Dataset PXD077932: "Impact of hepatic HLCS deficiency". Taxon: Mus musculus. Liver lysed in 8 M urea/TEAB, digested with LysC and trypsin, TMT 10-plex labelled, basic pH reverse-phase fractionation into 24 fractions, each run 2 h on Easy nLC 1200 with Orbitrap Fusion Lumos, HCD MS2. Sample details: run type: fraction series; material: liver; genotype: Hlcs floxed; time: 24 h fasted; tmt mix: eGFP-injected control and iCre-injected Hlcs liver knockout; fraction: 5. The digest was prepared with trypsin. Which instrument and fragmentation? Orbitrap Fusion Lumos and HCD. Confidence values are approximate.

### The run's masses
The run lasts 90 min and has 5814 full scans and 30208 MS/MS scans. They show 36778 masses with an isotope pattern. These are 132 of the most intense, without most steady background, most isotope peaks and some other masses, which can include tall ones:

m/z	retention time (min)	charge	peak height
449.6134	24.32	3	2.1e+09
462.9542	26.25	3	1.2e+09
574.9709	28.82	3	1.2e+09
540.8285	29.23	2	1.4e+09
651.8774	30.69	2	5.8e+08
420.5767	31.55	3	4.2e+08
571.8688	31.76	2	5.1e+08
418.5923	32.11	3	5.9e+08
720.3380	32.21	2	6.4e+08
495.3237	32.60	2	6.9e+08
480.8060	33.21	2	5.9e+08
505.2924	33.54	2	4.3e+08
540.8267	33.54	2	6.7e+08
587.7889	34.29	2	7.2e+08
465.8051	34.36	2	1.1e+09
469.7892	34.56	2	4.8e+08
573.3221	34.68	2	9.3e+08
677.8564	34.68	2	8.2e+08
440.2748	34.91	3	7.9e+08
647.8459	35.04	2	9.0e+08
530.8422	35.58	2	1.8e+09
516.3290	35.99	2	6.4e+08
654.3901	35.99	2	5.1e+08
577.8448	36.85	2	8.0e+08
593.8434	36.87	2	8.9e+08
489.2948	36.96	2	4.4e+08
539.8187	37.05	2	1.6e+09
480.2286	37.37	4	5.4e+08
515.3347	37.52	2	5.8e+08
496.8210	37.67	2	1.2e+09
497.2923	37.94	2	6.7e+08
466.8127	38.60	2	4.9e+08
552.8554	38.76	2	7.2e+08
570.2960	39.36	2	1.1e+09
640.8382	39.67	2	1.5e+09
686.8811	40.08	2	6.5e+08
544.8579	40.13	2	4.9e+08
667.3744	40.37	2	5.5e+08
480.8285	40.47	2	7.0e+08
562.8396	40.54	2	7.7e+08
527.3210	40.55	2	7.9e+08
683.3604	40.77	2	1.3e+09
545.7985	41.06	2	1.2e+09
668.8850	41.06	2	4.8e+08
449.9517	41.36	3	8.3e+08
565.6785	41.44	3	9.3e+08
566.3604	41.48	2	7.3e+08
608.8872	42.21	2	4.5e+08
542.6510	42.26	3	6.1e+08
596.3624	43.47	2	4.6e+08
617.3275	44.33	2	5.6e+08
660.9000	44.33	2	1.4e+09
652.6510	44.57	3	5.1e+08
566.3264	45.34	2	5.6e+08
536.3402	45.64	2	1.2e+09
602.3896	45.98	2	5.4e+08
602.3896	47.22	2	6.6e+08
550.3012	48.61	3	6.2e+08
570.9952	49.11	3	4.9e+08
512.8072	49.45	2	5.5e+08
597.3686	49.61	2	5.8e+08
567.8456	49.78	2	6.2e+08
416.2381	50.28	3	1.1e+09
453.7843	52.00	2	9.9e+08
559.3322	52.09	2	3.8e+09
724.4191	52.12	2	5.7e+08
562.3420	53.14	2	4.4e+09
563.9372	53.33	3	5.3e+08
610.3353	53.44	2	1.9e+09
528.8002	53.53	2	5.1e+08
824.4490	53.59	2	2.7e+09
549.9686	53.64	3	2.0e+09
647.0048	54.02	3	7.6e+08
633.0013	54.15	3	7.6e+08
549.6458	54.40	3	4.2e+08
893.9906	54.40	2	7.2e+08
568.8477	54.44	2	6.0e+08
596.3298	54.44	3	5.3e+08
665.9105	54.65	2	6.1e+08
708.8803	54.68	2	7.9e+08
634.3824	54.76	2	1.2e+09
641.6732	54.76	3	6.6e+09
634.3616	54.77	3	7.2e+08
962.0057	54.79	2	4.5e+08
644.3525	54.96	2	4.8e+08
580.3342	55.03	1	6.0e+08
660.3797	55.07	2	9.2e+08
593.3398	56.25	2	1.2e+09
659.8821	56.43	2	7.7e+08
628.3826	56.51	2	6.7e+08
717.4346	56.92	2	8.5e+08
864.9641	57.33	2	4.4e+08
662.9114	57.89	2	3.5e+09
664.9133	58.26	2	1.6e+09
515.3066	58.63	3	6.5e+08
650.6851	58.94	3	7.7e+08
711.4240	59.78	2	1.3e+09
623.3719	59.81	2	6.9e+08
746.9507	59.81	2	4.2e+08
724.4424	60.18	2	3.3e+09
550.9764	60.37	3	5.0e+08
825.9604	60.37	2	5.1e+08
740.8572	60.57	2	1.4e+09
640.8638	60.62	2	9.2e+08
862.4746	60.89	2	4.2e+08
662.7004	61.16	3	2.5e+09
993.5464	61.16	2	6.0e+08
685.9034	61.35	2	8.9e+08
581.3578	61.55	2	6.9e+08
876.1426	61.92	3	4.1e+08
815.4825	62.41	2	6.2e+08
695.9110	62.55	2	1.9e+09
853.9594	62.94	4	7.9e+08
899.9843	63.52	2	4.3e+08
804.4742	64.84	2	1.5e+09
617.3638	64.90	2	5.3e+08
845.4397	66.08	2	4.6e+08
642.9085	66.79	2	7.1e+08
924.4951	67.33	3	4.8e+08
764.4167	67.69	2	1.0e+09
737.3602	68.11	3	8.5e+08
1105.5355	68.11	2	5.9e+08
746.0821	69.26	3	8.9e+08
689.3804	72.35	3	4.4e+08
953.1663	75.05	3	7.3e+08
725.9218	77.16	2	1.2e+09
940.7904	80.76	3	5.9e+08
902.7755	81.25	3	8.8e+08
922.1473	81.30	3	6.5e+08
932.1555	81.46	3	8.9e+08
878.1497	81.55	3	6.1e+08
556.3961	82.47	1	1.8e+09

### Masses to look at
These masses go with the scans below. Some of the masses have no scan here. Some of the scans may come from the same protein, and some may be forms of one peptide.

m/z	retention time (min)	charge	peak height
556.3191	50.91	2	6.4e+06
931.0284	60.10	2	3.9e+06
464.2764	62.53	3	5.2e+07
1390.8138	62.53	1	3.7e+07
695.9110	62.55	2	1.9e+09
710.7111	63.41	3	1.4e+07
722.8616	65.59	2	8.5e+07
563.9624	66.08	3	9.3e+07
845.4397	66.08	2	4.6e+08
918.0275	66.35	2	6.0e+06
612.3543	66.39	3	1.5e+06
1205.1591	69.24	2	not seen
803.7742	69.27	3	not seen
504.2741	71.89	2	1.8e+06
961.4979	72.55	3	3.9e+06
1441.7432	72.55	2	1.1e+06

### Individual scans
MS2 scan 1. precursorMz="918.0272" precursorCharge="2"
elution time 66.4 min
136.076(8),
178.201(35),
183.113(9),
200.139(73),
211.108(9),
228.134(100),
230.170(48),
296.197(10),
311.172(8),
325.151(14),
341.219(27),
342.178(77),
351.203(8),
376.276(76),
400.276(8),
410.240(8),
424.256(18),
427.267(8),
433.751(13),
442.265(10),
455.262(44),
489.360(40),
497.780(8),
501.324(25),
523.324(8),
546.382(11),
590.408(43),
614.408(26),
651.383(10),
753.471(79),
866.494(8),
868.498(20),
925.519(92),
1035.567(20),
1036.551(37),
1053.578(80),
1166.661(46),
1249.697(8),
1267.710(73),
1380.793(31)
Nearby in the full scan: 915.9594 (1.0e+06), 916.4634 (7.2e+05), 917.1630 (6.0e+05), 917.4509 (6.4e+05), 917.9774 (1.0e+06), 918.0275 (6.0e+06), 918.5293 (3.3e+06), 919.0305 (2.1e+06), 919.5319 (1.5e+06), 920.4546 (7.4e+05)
Top hit: NINLLTIQGDYTLK[TMT6plex] (near certain, 99%)
Interpreted peaks:
136.076(8) "immonium Y",
178.201(35) "unknown",
183.113(9) "unknown",
200.139(73) "a2",
211.108(9) "b2-NH3",
228.134(100) "b2",
230.170(48) "intact tag",
296.197(10) "unknown",
311.172(8) "unknown",
325.151(14) "b3-NH3",
341.219(27) "internal INL",
342.178(77) "b3",
351.203(8) "unknown",
376.276(76) "y1",
400.276(8) "unknown",
410.240(8) "unknown",
424.256(18) "unknown",
427.267(8) "a4",
433.751(13) "unknown",
442.265(10) "internal NLLT",
455.262(44) "b4",
489.360(40) "y2",
497.780(8) "unknown",
501.324(25) "unknown",
523.324(8) "unknown",
546.382(11) "unknown",
590.408(43) "y3",
614.408(26) "unknown",
651.383(10) "b6-H2O",
753.471(79) "y4",
866.494(8) "unknown",
868.498(20) "y5",
925.519(92) "y6",
1035.567(20) "y7-H2O",
1036.551(37) "y7-NH3",
1053.578(80) "y7",
1166.661(46) "y8",
1249.697(8) "y9-H2O",
1267.710(73) "y9",
1380.793(31) "y10"

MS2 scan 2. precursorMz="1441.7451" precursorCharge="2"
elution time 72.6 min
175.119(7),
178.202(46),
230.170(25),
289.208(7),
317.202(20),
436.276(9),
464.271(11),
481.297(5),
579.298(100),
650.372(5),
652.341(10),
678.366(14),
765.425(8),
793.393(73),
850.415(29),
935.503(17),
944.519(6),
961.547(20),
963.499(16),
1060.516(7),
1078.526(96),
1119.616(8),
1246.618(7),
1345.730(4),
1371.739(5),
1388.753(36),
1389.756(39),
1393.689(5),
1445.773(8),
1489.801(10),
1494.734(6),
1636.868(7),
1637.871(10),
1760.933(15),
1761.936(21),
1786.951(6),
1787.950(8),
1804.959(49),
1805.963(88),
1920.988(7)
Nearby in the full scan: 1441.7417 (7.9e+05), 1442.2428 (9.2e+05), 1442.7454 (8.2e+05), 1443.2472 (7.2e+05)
Top hit: [TMT6plex]-SFDVDGLDPAFTPATGTPVLGGLSYR (near certain, 99%)
Interpreted peaks:
175.119(7) "y1",
178.202(46) "unknown",
230.170(25) "intact tag",
289.208(7) "a1",
317.202(20) "b1",
436.276(9) "a2",
464.271(11) "b2",
481.297(5) "unknown",
579.298(100) "b3",
650.372(5) "a4",
652.341(10) "y6",
678.366(14) "b4",
765.425(8) "y7",
793.393(73) "b5",
850.415(29) "b6",
935.503(17) "a7",
944.519(6) "y9-NH3",
961.547(20) "y9",
963.499(16) "b7",
1060.516(7) "b8-H2O",
1078.526(96) "b8",
1119.616(8) "y11",
1246.618(7) "b10",
1345.730(4) "unknown",
1371.739(5) "y14-NH3",
1388.753(36) "y14",
1389.756(39) "y14 isotope",
1393.689(5) "b11",
1445.773(8) "unknown",
1489.801(10) "y15",
1494.734(6) "b12",
1636.868(7) "y16",
1637.871(10) "y16 isotope",
1760.933(15) "unknown",
1761.936(21) "unknown",
1786.951(6) "y18-H2O",
1787.950(8) "y18-H2O isotope",
1804.959(49) "y18",
1805.963(88) "y18 isotope",
1920.988(7) "unknown"

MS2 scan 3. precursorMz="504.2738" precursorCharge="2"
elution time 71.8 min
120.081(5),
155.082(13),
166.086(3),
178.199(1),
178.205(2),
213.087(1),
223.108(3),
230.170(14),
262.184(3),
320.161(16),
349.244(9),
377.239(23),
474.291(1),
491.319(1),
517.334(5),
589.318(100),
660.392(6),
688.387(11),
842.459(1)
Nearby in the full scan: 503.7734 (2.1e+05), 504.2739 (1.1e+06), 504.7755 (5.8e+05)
Top hit: [TMT6plex]-FPDVPGF (near certain, 99%)
Interpreted peaks:
120.081(5) "immonium F",
155.082(13) "internal PG",
166.086(3) "y1",
178.199(1) "unknown",
178.205(2) "unknown",
213.087(1) "internal PD",
223.108(3) "y2",
230.170(14) "intact tag",
262.184(3) "unknown",
320.161(16) "y3",
349.244(9) "a1",
377.239(23) "b1",
474.291(1) "b2",
491.319(1) "unknown",
517.334(5) "unknown",
589.318(100) "b3",
660.392(6) "a4",
688.387(11) "b4",
842.459(1) "b6"

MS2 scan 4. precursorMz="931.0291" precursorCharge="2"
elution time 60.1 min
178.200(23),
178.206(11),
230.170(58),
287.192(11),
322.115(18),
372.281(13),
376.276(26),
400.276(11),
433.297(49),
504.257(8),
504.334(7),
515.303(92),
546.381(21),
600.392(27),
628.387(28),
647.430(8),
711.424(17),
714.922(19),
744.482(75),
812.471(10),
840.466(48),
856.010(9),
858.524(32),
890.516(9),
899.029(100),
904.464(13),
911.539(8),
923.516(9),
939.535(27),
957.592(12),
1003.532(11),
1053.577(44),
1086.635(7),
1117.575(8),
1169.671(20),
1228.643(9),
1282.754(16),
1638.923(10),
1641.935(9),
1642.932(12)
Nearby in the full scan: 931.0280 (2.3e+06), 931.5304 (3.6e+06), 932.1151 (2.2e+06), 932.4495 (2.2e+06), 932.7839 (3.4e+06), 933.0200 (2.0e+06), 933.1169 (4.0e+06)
Top hit: [TMT6plex]-GLDIM[Oxidation]EVNPTLGK[TMT6plex] (near certain, 99%)
Interpreted peaks:
178.200(23) "unknown",
178.206(11) "unknown",
230.170(58) "intact tag",
287.192(11) "b1",
322.115(18) "unknown",
372.281(13) "a2",
376.276(26) "y1",
400.276(11) "b2",
433.297(49) "y2",
504.257(8) "unknown",
504.334(7) "unknown",
515.303(92) "b3",
546.381(21) "y3",
600.392(27) "a4",
628.387(28) "b4",
647.430(8) "y4",
711.424(17) "b5-CH4SO",
714.922(19) "unknown",
744.482(75) "y5",
812.471(10) "unknown",
840.466(48) "b6-CH4SO",
856.010(9) "unknown",
858.524(32) "y6",
890.516(9) "unknown",
899.029(100) "p-CH4SO^2+",
904.464(13) "b6",
911.539(8) "unknown",
923.516(9) "unknown",
939.535(27) "b7-CH4SO",
957.592(12) "y7",
1003.532(11) "b7",
1053.577(44) "b8-CH4SO",
1086.635(7) "y8",
1117.575(8) "b8",
1169.671(20) "y9-CH4SO",
1228.643(9) "unknown",
1282.754(16) "y10-CH4SO",
1638.923(10) "unknown",
1641.935(9) "unknown",
1642.932(12) "unknown"

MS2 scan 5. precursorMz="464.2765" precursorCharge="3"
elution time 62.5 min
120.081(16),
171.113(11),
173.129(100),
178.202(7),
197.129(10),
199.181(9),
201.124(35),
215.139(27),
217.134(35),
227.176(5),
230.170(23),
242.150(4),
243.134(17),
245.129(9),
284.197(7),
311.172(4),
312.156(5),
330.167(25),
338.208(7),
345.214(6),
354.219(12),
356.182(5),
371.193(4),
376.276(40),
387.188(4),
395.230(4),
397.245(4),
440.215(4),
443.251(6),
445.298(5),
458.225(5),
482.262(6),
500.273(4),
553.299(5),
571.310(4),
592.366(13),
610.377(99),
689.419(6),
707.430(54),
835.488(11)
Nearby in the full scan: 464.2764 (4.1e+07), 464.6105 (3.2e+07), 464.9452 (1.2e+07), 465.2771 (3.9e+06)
Top hit: SLEIIGAPFSK[TMT6plex] (near certain, 99%)
Interpreted peaks:
120.081(16) "immonium F",
171.113(11) "internal IG",
173.129(100) "a2",
178.202(7) "unknown",
197.129(10) "unknown",
199.181(9) "internal II-CO",
201.124(35) "b2",
215.139(27) "internal LE-CO",
217.134(35) "internal PF-CO",
227.176(5) "internal II",
230.170(23) "intact tag",
242.150(4) "internal IGA",
243.134(17) "internal LE",
245.129(9) "internal PF",
284.197(7) "internal IIG",
311.172(4) "unknown",
312.156(5) "b3-H2O",
330.167(25) "b3",
338.208(7) "unknown",
345.214(6) "y4-H2O^2+",
354.219(12) "y4^2+",
356.182(5) "unknown",
371.193(4) "unknown",
376.276(40) "y1",
387.188(4) "unknown",
395.230(4) "unknown",
397.245(4) "unknown",
440.215(4) "unknown",
443.251(6) "b4",
445.298(5) "y2-H2O",
458.225(5) "unknown",
482.262(6) "unknown",
500.273(4) "unknown",
553.299(5) "unknown",
571.310(4) "unknown",
592.366(13) "y3-H2O",
610.377(99) "y3",
689.419(6) "y4-H2O",
707.430(54) "y4",
835.488(11) "y6"

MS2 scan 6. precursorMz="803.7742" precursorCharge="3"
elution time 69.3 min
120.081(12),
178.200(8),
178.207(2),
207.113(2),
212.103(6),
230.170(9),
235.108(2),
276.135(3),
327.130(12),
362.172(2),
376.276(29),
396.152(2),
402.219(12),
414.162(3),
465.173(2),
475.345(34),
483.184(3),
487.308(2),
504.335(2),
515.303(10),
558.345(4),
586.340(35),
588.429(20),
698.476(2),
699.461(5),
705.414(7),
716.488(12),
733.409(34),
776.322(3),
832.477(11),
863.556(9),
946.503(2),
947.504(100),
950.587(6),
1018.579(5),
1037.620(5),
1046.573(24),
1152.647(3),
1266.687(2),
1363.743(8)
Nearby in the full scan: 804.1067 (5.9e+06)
Top hit: [TMT6plex]-GDLAFVDVPNDSSFQIVK[TMT6plex] (near certain, 99%)
Interpreted peaks:
120.081(12) "immonium F",
178.200(8) "unknown",
178.207(2) "unknown",
207.113(2) "internal SF-CO",
212.103(6) "internal PN",
230.170(9) "intact tag",
235.108(2) "internal SF",
276.135(3) "internal FQ",
327.130(12) "internal PND",
362.172(2) "internal FVD",
376.276(29) "y1",
396.152(2) "unknown",
402.219(12) "b2",
414.162(3) "internal PNDS",
465.173(2) "unknown",
475.345(34) "y2",
483.184(3) "unknown",
487.308(2) "a3",
504.335(2) "unknown",
515.303(10) "b3",
558.345(4) "a4",
586.340(35) "b4",
588.429(20) "y3",
698.476(2) "y4-H2O",
699.461(5) "y4-NH3",
705.414(7) "a5",
716.488(12) "y4",
733.409(34) "b5",
776.322(3) "unknown",
832.477(11) "b6",
863.556(9) "y5",
946.503(2) "unknown",
947.504(100) "b7",
950.587(6) "y6",
1018.579(5) "a8",
1037.620(5) "y7",
1046.573(24) "b8",
1152.647(3) "y8",
1266.687(2) "y9",
1363.743(8) "y10"

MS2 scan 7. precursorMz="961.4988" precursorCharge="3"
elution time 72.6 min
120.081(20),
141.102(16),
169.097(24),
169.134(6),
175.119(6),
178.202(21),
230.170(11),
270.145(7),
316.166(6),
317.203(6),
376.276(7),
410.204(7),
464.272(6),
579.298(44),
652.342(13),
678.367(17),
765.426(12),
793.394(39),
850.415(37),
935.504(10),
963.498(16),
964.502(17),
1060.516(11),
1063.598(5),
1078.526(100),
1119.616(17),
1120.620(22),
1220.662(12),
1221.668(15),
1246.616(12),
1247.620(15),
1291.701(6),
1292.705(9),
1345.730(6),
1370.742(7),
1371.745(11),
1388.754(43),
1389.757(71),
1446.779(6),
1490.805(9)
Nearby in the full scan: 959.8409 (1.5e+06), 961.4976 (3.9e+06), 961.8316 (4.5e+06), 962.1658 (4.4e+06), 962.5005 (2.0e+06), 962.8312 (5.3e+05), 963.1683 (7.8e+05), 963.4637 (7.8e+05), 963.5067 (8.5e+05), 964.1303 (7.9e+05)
The same neutral mass as scan 2, in a different charge state and at about the same time. Recurring here: scan 2's b7, b8, b10, y1, y6, y7, y11 and y14.
Top hit: [TMT6plex]-SFDVDGLDPAFTPATGTPVLGGLSYR (near certain, 99%)
Interpreted peaks:
120.081(20) "immonium F",
141.102(16) "internal PA-CO",
169.097(24) "internal PA",
169.134(6) "unknown",
175.119(6) "y1",
178.202(21) "unknown",
230.170(11) "intact tag",
270.145(7) "internal TPA",
316.166(6) "internal PAF",
317.203(6) "b1",
376.276(7) "unknown",
410.204(7) "unknown",
464.272(6) "b2",
579.298(44) "b3",
652.342(13) "y6",
678.367(17) "b4",
765.426(12) "y7",
793.394(39) "b5",
850.415(37) "b6",
935.504(10) "a7",
963.498(16) "b7",
964.502(17) "b7 isotope",
1060.516(11) "b8-H2O",
1063.598(5) "unknown",
1078.526(100) "b8",
1119.616(17) "y11",
1120.620(22) "y11 isotope",
1220.662(12) "y12",
1221.668(15) "y12 isotope",
1246.616(12) "b10",
1247.620(15) "b10 isotope",
1291.701(6) "y13",
1292.705(9) "y13 isotope",
1345.730(6) "unknown",
1370.742(7) "y14-H2O",
1371.745(11) "y14-H2O isotope",
1388.754(43) "y14",
1389.757(71) "y14 isotope",
1446.779(6) "unknown",
1490.805(9) "unknown"

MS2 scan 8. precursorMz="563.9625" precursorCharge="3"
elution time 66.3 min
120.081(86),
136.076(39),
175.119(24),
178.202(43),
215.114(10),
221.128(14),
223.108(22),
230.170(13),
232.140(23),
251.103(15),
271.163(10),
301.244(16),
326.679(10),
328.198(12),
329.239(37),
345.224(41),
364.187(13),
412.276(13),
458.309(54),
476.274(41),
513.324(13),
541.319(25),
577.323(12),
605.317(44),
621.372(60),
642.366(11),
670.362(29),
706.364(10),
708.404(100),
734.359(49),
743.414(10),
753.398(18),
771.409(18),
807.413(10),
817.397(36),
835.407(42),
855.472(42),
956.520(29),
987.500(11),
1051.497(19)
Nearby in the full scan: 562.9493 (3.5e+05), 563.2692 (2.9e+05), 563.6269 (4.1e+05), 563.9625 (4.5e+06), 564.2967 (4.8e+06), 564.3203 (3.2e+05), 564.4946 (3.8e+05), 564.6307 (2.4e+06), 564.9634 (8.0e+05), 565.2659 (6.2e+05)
Top hit: [TMT6plex]-VM[Oxidation]EETFSYLLGR (near certain, 99%)
Interpreted peaks:
120.081(86) "immonium F",
136.076(39) "immonium Y",
175.119(24) "y1",
178.202(43) "unknown",
215.114(10) "y2-NH3",
221.128(14) "unknown",
223.108(22) "internal SY-CO",
230.170(13) "intact tag",
232.140(23) "y2",
251.103(15) "internal SY",
271.163(10) "unknown",
301.244(16) "a1",
326.679(10) "unknown",
328.198(12) "y3-NH3",
329.239(37) "b1",
345.224(41) "y3",
364.187(13) "internal SYL",
412.276(13) "b2-CH4SO",
458.309(54) "y4",
476.274(41) "b2",
513.324(13) "unknown",
541.319(25) "b3-CH4SO",
577.323(12) "a3",
605.317(44) "b3",
621.372(60) "y5",
642.366(11) "unknown",
670.362(29) "b4-CH4SO",
706.364(10) "a4",
708.404(100) "y6",
734.359(49) "b4",
743.414(10) "unknown",
753.398(18) "unknown",
771.409(18) "b5-CH4SO",
807.413(10) "a5",
817.397(36) "b5-H2O",
835.407(42) "b5",
855.472(42) "y7",
956.520(29) "y8",
987.500(11) "unknown",
1051.497(19) "b7-H2O"

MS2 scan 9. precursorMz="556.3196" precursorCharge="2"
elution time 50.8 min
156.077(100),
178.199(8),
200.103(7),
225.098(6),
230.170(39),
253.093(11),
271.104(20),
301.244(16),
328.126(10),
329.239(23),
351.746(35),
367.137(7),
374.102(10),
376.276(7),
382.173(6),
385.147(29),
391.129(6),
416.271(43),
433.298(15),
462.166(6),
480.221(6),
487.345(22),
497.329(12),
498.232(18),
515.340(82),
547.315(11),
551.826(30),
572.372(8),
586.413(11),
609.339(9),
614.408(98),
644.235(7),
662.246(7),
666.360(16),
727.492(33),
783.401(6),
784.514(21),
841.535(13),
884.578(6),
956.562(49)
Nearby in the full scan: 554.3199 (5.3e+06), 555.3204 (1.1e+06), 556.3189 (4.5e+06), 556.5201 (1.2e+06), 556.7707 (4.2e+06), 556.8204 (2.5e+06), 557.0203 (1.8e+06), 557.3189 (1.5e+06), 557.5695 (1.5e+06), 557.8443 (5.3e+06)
Top hit: [TMT6plex]-VSVVLGGDH (near certain, 99%)
Interpreted peaks:
156.077(100) "y1",
178.199(8) "unknown",
200.103(7) "unknown",
225.098(6) "unknown",
230.170(39) "intact tag",
253.093(11) "y2-H2O",
271.104(20) "y2",
301.244(16) "a1",
328.126(10) "y3",
329.239(23) "b1",
351.746(35) "unknown",
367.137(7) "y4-H2O",
374.102(10) "unknown",
376.276(7) "unknown",
382.173(6) "unknown",
385.147(29) "y4",
391.129(6) "unknown",
416.271(43) "b2",
433.298(15) "unknown",
462.166(6) "unknown",
480.221(6) "y5-H2O",
487.345(22) "a3",
497.329(12) "b3-H2O",
498.232(18) "y5",
515.340(82) "b3",
547.315(11) "p-H2O^2+",
551.826(30) "unknown",
572.372(8) "unknown",
586.413(11) "a4",
609.339(9) "unknown",
614.408(98) "b4",
644.235(7) "unknown",
662.246(7) "unknown",
666.360(16) "unknown",
727.492(33) "b5",
783.401(6) "y8",
784.514(21) "b6",
841.535(13) "b7",
884.578(6) "unknown",
956.562(49) "b8"

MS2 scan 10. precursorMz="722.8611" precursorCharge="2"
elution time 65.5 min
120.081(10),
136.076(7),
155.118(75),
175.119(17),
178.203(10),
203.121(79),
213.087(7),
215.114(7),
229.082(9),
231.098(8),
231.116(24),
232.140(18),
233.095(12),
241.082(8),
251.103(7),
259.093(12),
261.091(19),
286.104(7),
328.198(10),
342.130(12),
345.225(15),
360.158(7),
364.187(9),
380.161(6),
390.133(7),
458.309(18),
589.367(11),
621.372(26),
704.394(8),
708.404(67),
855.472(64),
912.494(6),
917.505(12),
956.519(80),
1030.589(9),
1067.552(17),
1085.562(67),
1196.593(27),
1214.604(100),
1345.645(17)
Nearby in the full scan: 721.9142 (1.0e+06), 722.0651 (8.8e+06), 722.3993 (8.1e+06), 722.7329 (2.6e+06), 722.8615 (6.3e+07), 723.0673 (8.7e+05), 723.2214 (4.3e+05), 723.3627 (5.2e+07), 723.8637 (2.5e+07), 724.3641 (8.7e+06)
Compared with scan 8, the neutral mass is about 245.16 Da lighter. Recurring here: scan 8's y1, y2, y3, y4, y5, y6, y7 and y8. Shifted by that mass: scan 8's b2 to 231.116, b3 to 360.158.
Top hit: VMEETFSYLLGR (near certain, 99%)
Interpreted peaks:
120.081(10) "immonium F",
136.076(7) "immonium Y",
155.118(75) "unknown",
175.119(17) "y1",
178.203(10) "unknown",
203.121(79) "a2",
213.087(7) "internal ET-H2O",
215.114(7) "y2-NH3",
229.082(9) "unknown",
231.098(8) "internal ET",
231.116(24) "b2",
232.140(18) "y2",
233.095(12) "internal ME-CO",
241.082(8) "internal EE-H2O",
251.103(7) "internal SY",
259.093(12) "internal EE",
261.091(19) "internal ME",
286.104(7) "unknown",
328.198(10) "y3-NH3",
342.130(12) "unknown",
345.225(15) "y3",
360.158(7) "b3",
364.187(9) "internal SYL",
380.161(6) "unknown",
390.133(7) "internal MEE",
458.309(18) "y4",
589.367(11) "unknown",
621.372(26) "y5",
704.394(8) "unknown",
708.404(67) "y6",
855.472(64) "y7",
912.494(6) "unknown",
917.505(12) "unknown",
956.519(80) "y8",
1030.589(9) "unknown",
1067.552(17) "y9-H2O",
1085.562(67) "y9",
1196.593(27) "y10-H2O",
1214.604(100) "y10",
1345.645(17) "y11"

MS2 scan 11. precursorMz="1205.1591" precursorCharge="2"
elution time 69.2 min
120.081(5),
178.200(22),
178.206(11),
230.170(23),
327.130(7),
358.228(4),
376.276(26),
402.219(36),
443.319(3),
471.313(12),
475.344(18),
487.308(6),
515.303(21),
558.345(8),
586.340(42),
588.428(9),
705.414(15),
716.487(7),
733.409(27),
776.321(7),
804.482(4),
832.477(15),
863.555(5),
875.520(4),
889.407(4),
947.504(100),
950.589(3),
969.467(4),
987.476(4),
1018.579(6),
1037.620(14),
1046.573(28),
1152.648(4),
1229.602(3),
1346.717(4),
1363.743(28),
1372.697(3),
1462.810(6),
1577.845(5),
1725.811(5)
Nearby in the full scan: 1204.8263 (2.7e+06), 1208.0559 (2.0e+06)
The same neutral mass as scan 6, at another charge and at about the same time. Recurring here: that scan's y2, y3, y4, y5, y6, y7, y8 and y10.
Top hit: [TMT6plex]-GDLAFVDVPNDSSFQIVK[TMT6plex] (near certain, 99%)
Interpreted peaks:
120.081(5) "immonium F",
178.200(22) "unknown",
178.206(11) "unknown",
230.170(23) "intact tag",
327.130(7) "internal PND",
358.228(4) "unknown",
376.276(26) "y1",
402.219(36) "b2",
443.319(3) "unknown",
471.313(12) "unknown",
475.344(18) "y2",
487.308(6) "a3",
515.303(21) "b3",
558.345(8) "a4",
586.340(42) "b4",
588.428(9) "y3",
705.414(15) "a5",
716.487(7) "y4",
733.409(27) "b5",
776.321(7) "unknown",
804.482(4) "a6",
832.477(15) "b6",
863.555(5) "y5",
875.520(4) "unknown",
889.407(4) "unknown",
947.504(100) "b7",
950.589(3) "y6",
969.467(4) "unknown",
987.476(4) "unknown",
1018.579(6) "a8",
1037.620(14) "y7",
1046.573(28) "b8",
1152.648(4) "y8",
1229.602(3) "unknown",
1346.717(4) "y10-NH3",
1363.743(28) "y10",
1372.697(3) "b11",
1462.810(6) "y11",
1577.845(5) "y12",
1725.811(5) "unknown"

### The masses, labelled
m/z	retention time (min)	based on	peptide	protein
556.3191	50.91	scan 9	[TMT6plex]-VSVVLGGDH	Arg1
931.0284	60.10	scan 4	[TMT6plex]-GLDIM[Oxidation]EVNPTLGK[TMT6plex]	Arg1
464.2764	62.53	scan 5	SLEIIGAPFSK[TMT6plex]	Arg1
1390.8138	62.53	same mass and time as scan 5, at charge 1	SLEIIGAPFSK[TMT6plex]	Arg1
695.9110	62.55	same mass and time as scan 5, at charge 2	SLEIIGAPFSK[TMT6plex]	Arg1
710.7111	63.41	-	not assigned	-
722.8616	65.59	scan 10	VMEETFSYLLGR	Arg1
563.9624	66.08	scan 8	[TMT6plex]-VM[Oxidation]EETFSYLLGR	Arg1
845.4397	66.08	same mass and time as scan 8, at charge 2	[TMT6plex]-VM[Oxidation]EETFSYLLGR	Arg1
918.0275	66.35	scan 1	NINLLTIQGDYTLK[TMT6plex]	Fgl1
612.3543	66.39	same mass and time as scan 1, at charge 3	NINLLTIQGDYTLK[TMT6plex]	Fgl1
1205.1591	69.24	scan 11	[TMT6plex]-GDLAFVDVPNDSSFQIVK[TMT6plex]	Arg1
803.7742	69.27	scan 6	[TMT6plex]-GDLAFVDVPNDSSFQIVK[TMT6plex]	Arg1
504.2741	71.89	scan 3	[TMT6plex]-FPDVPGF	Arg1
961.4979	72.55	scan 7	[TMT6plex]-SFDVDGLDPAFTPATGTPVLGGLSYR	Arg1
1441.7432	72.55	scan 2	[TMT6plex]-SFDVDGLDPAFTPATGTPVLGGLSYR	Arg1

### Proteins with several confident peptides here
- Scans 2, 3, 4, 5, 6, 7, 8, 9, 10 and 11: 7 peptides of Arginase-1 (Arg1, Q61176). These scans cover residues 7-17, 51-68, 93-101, 156-162, 211-222, 230-255 and 272-284 of its 323 residues.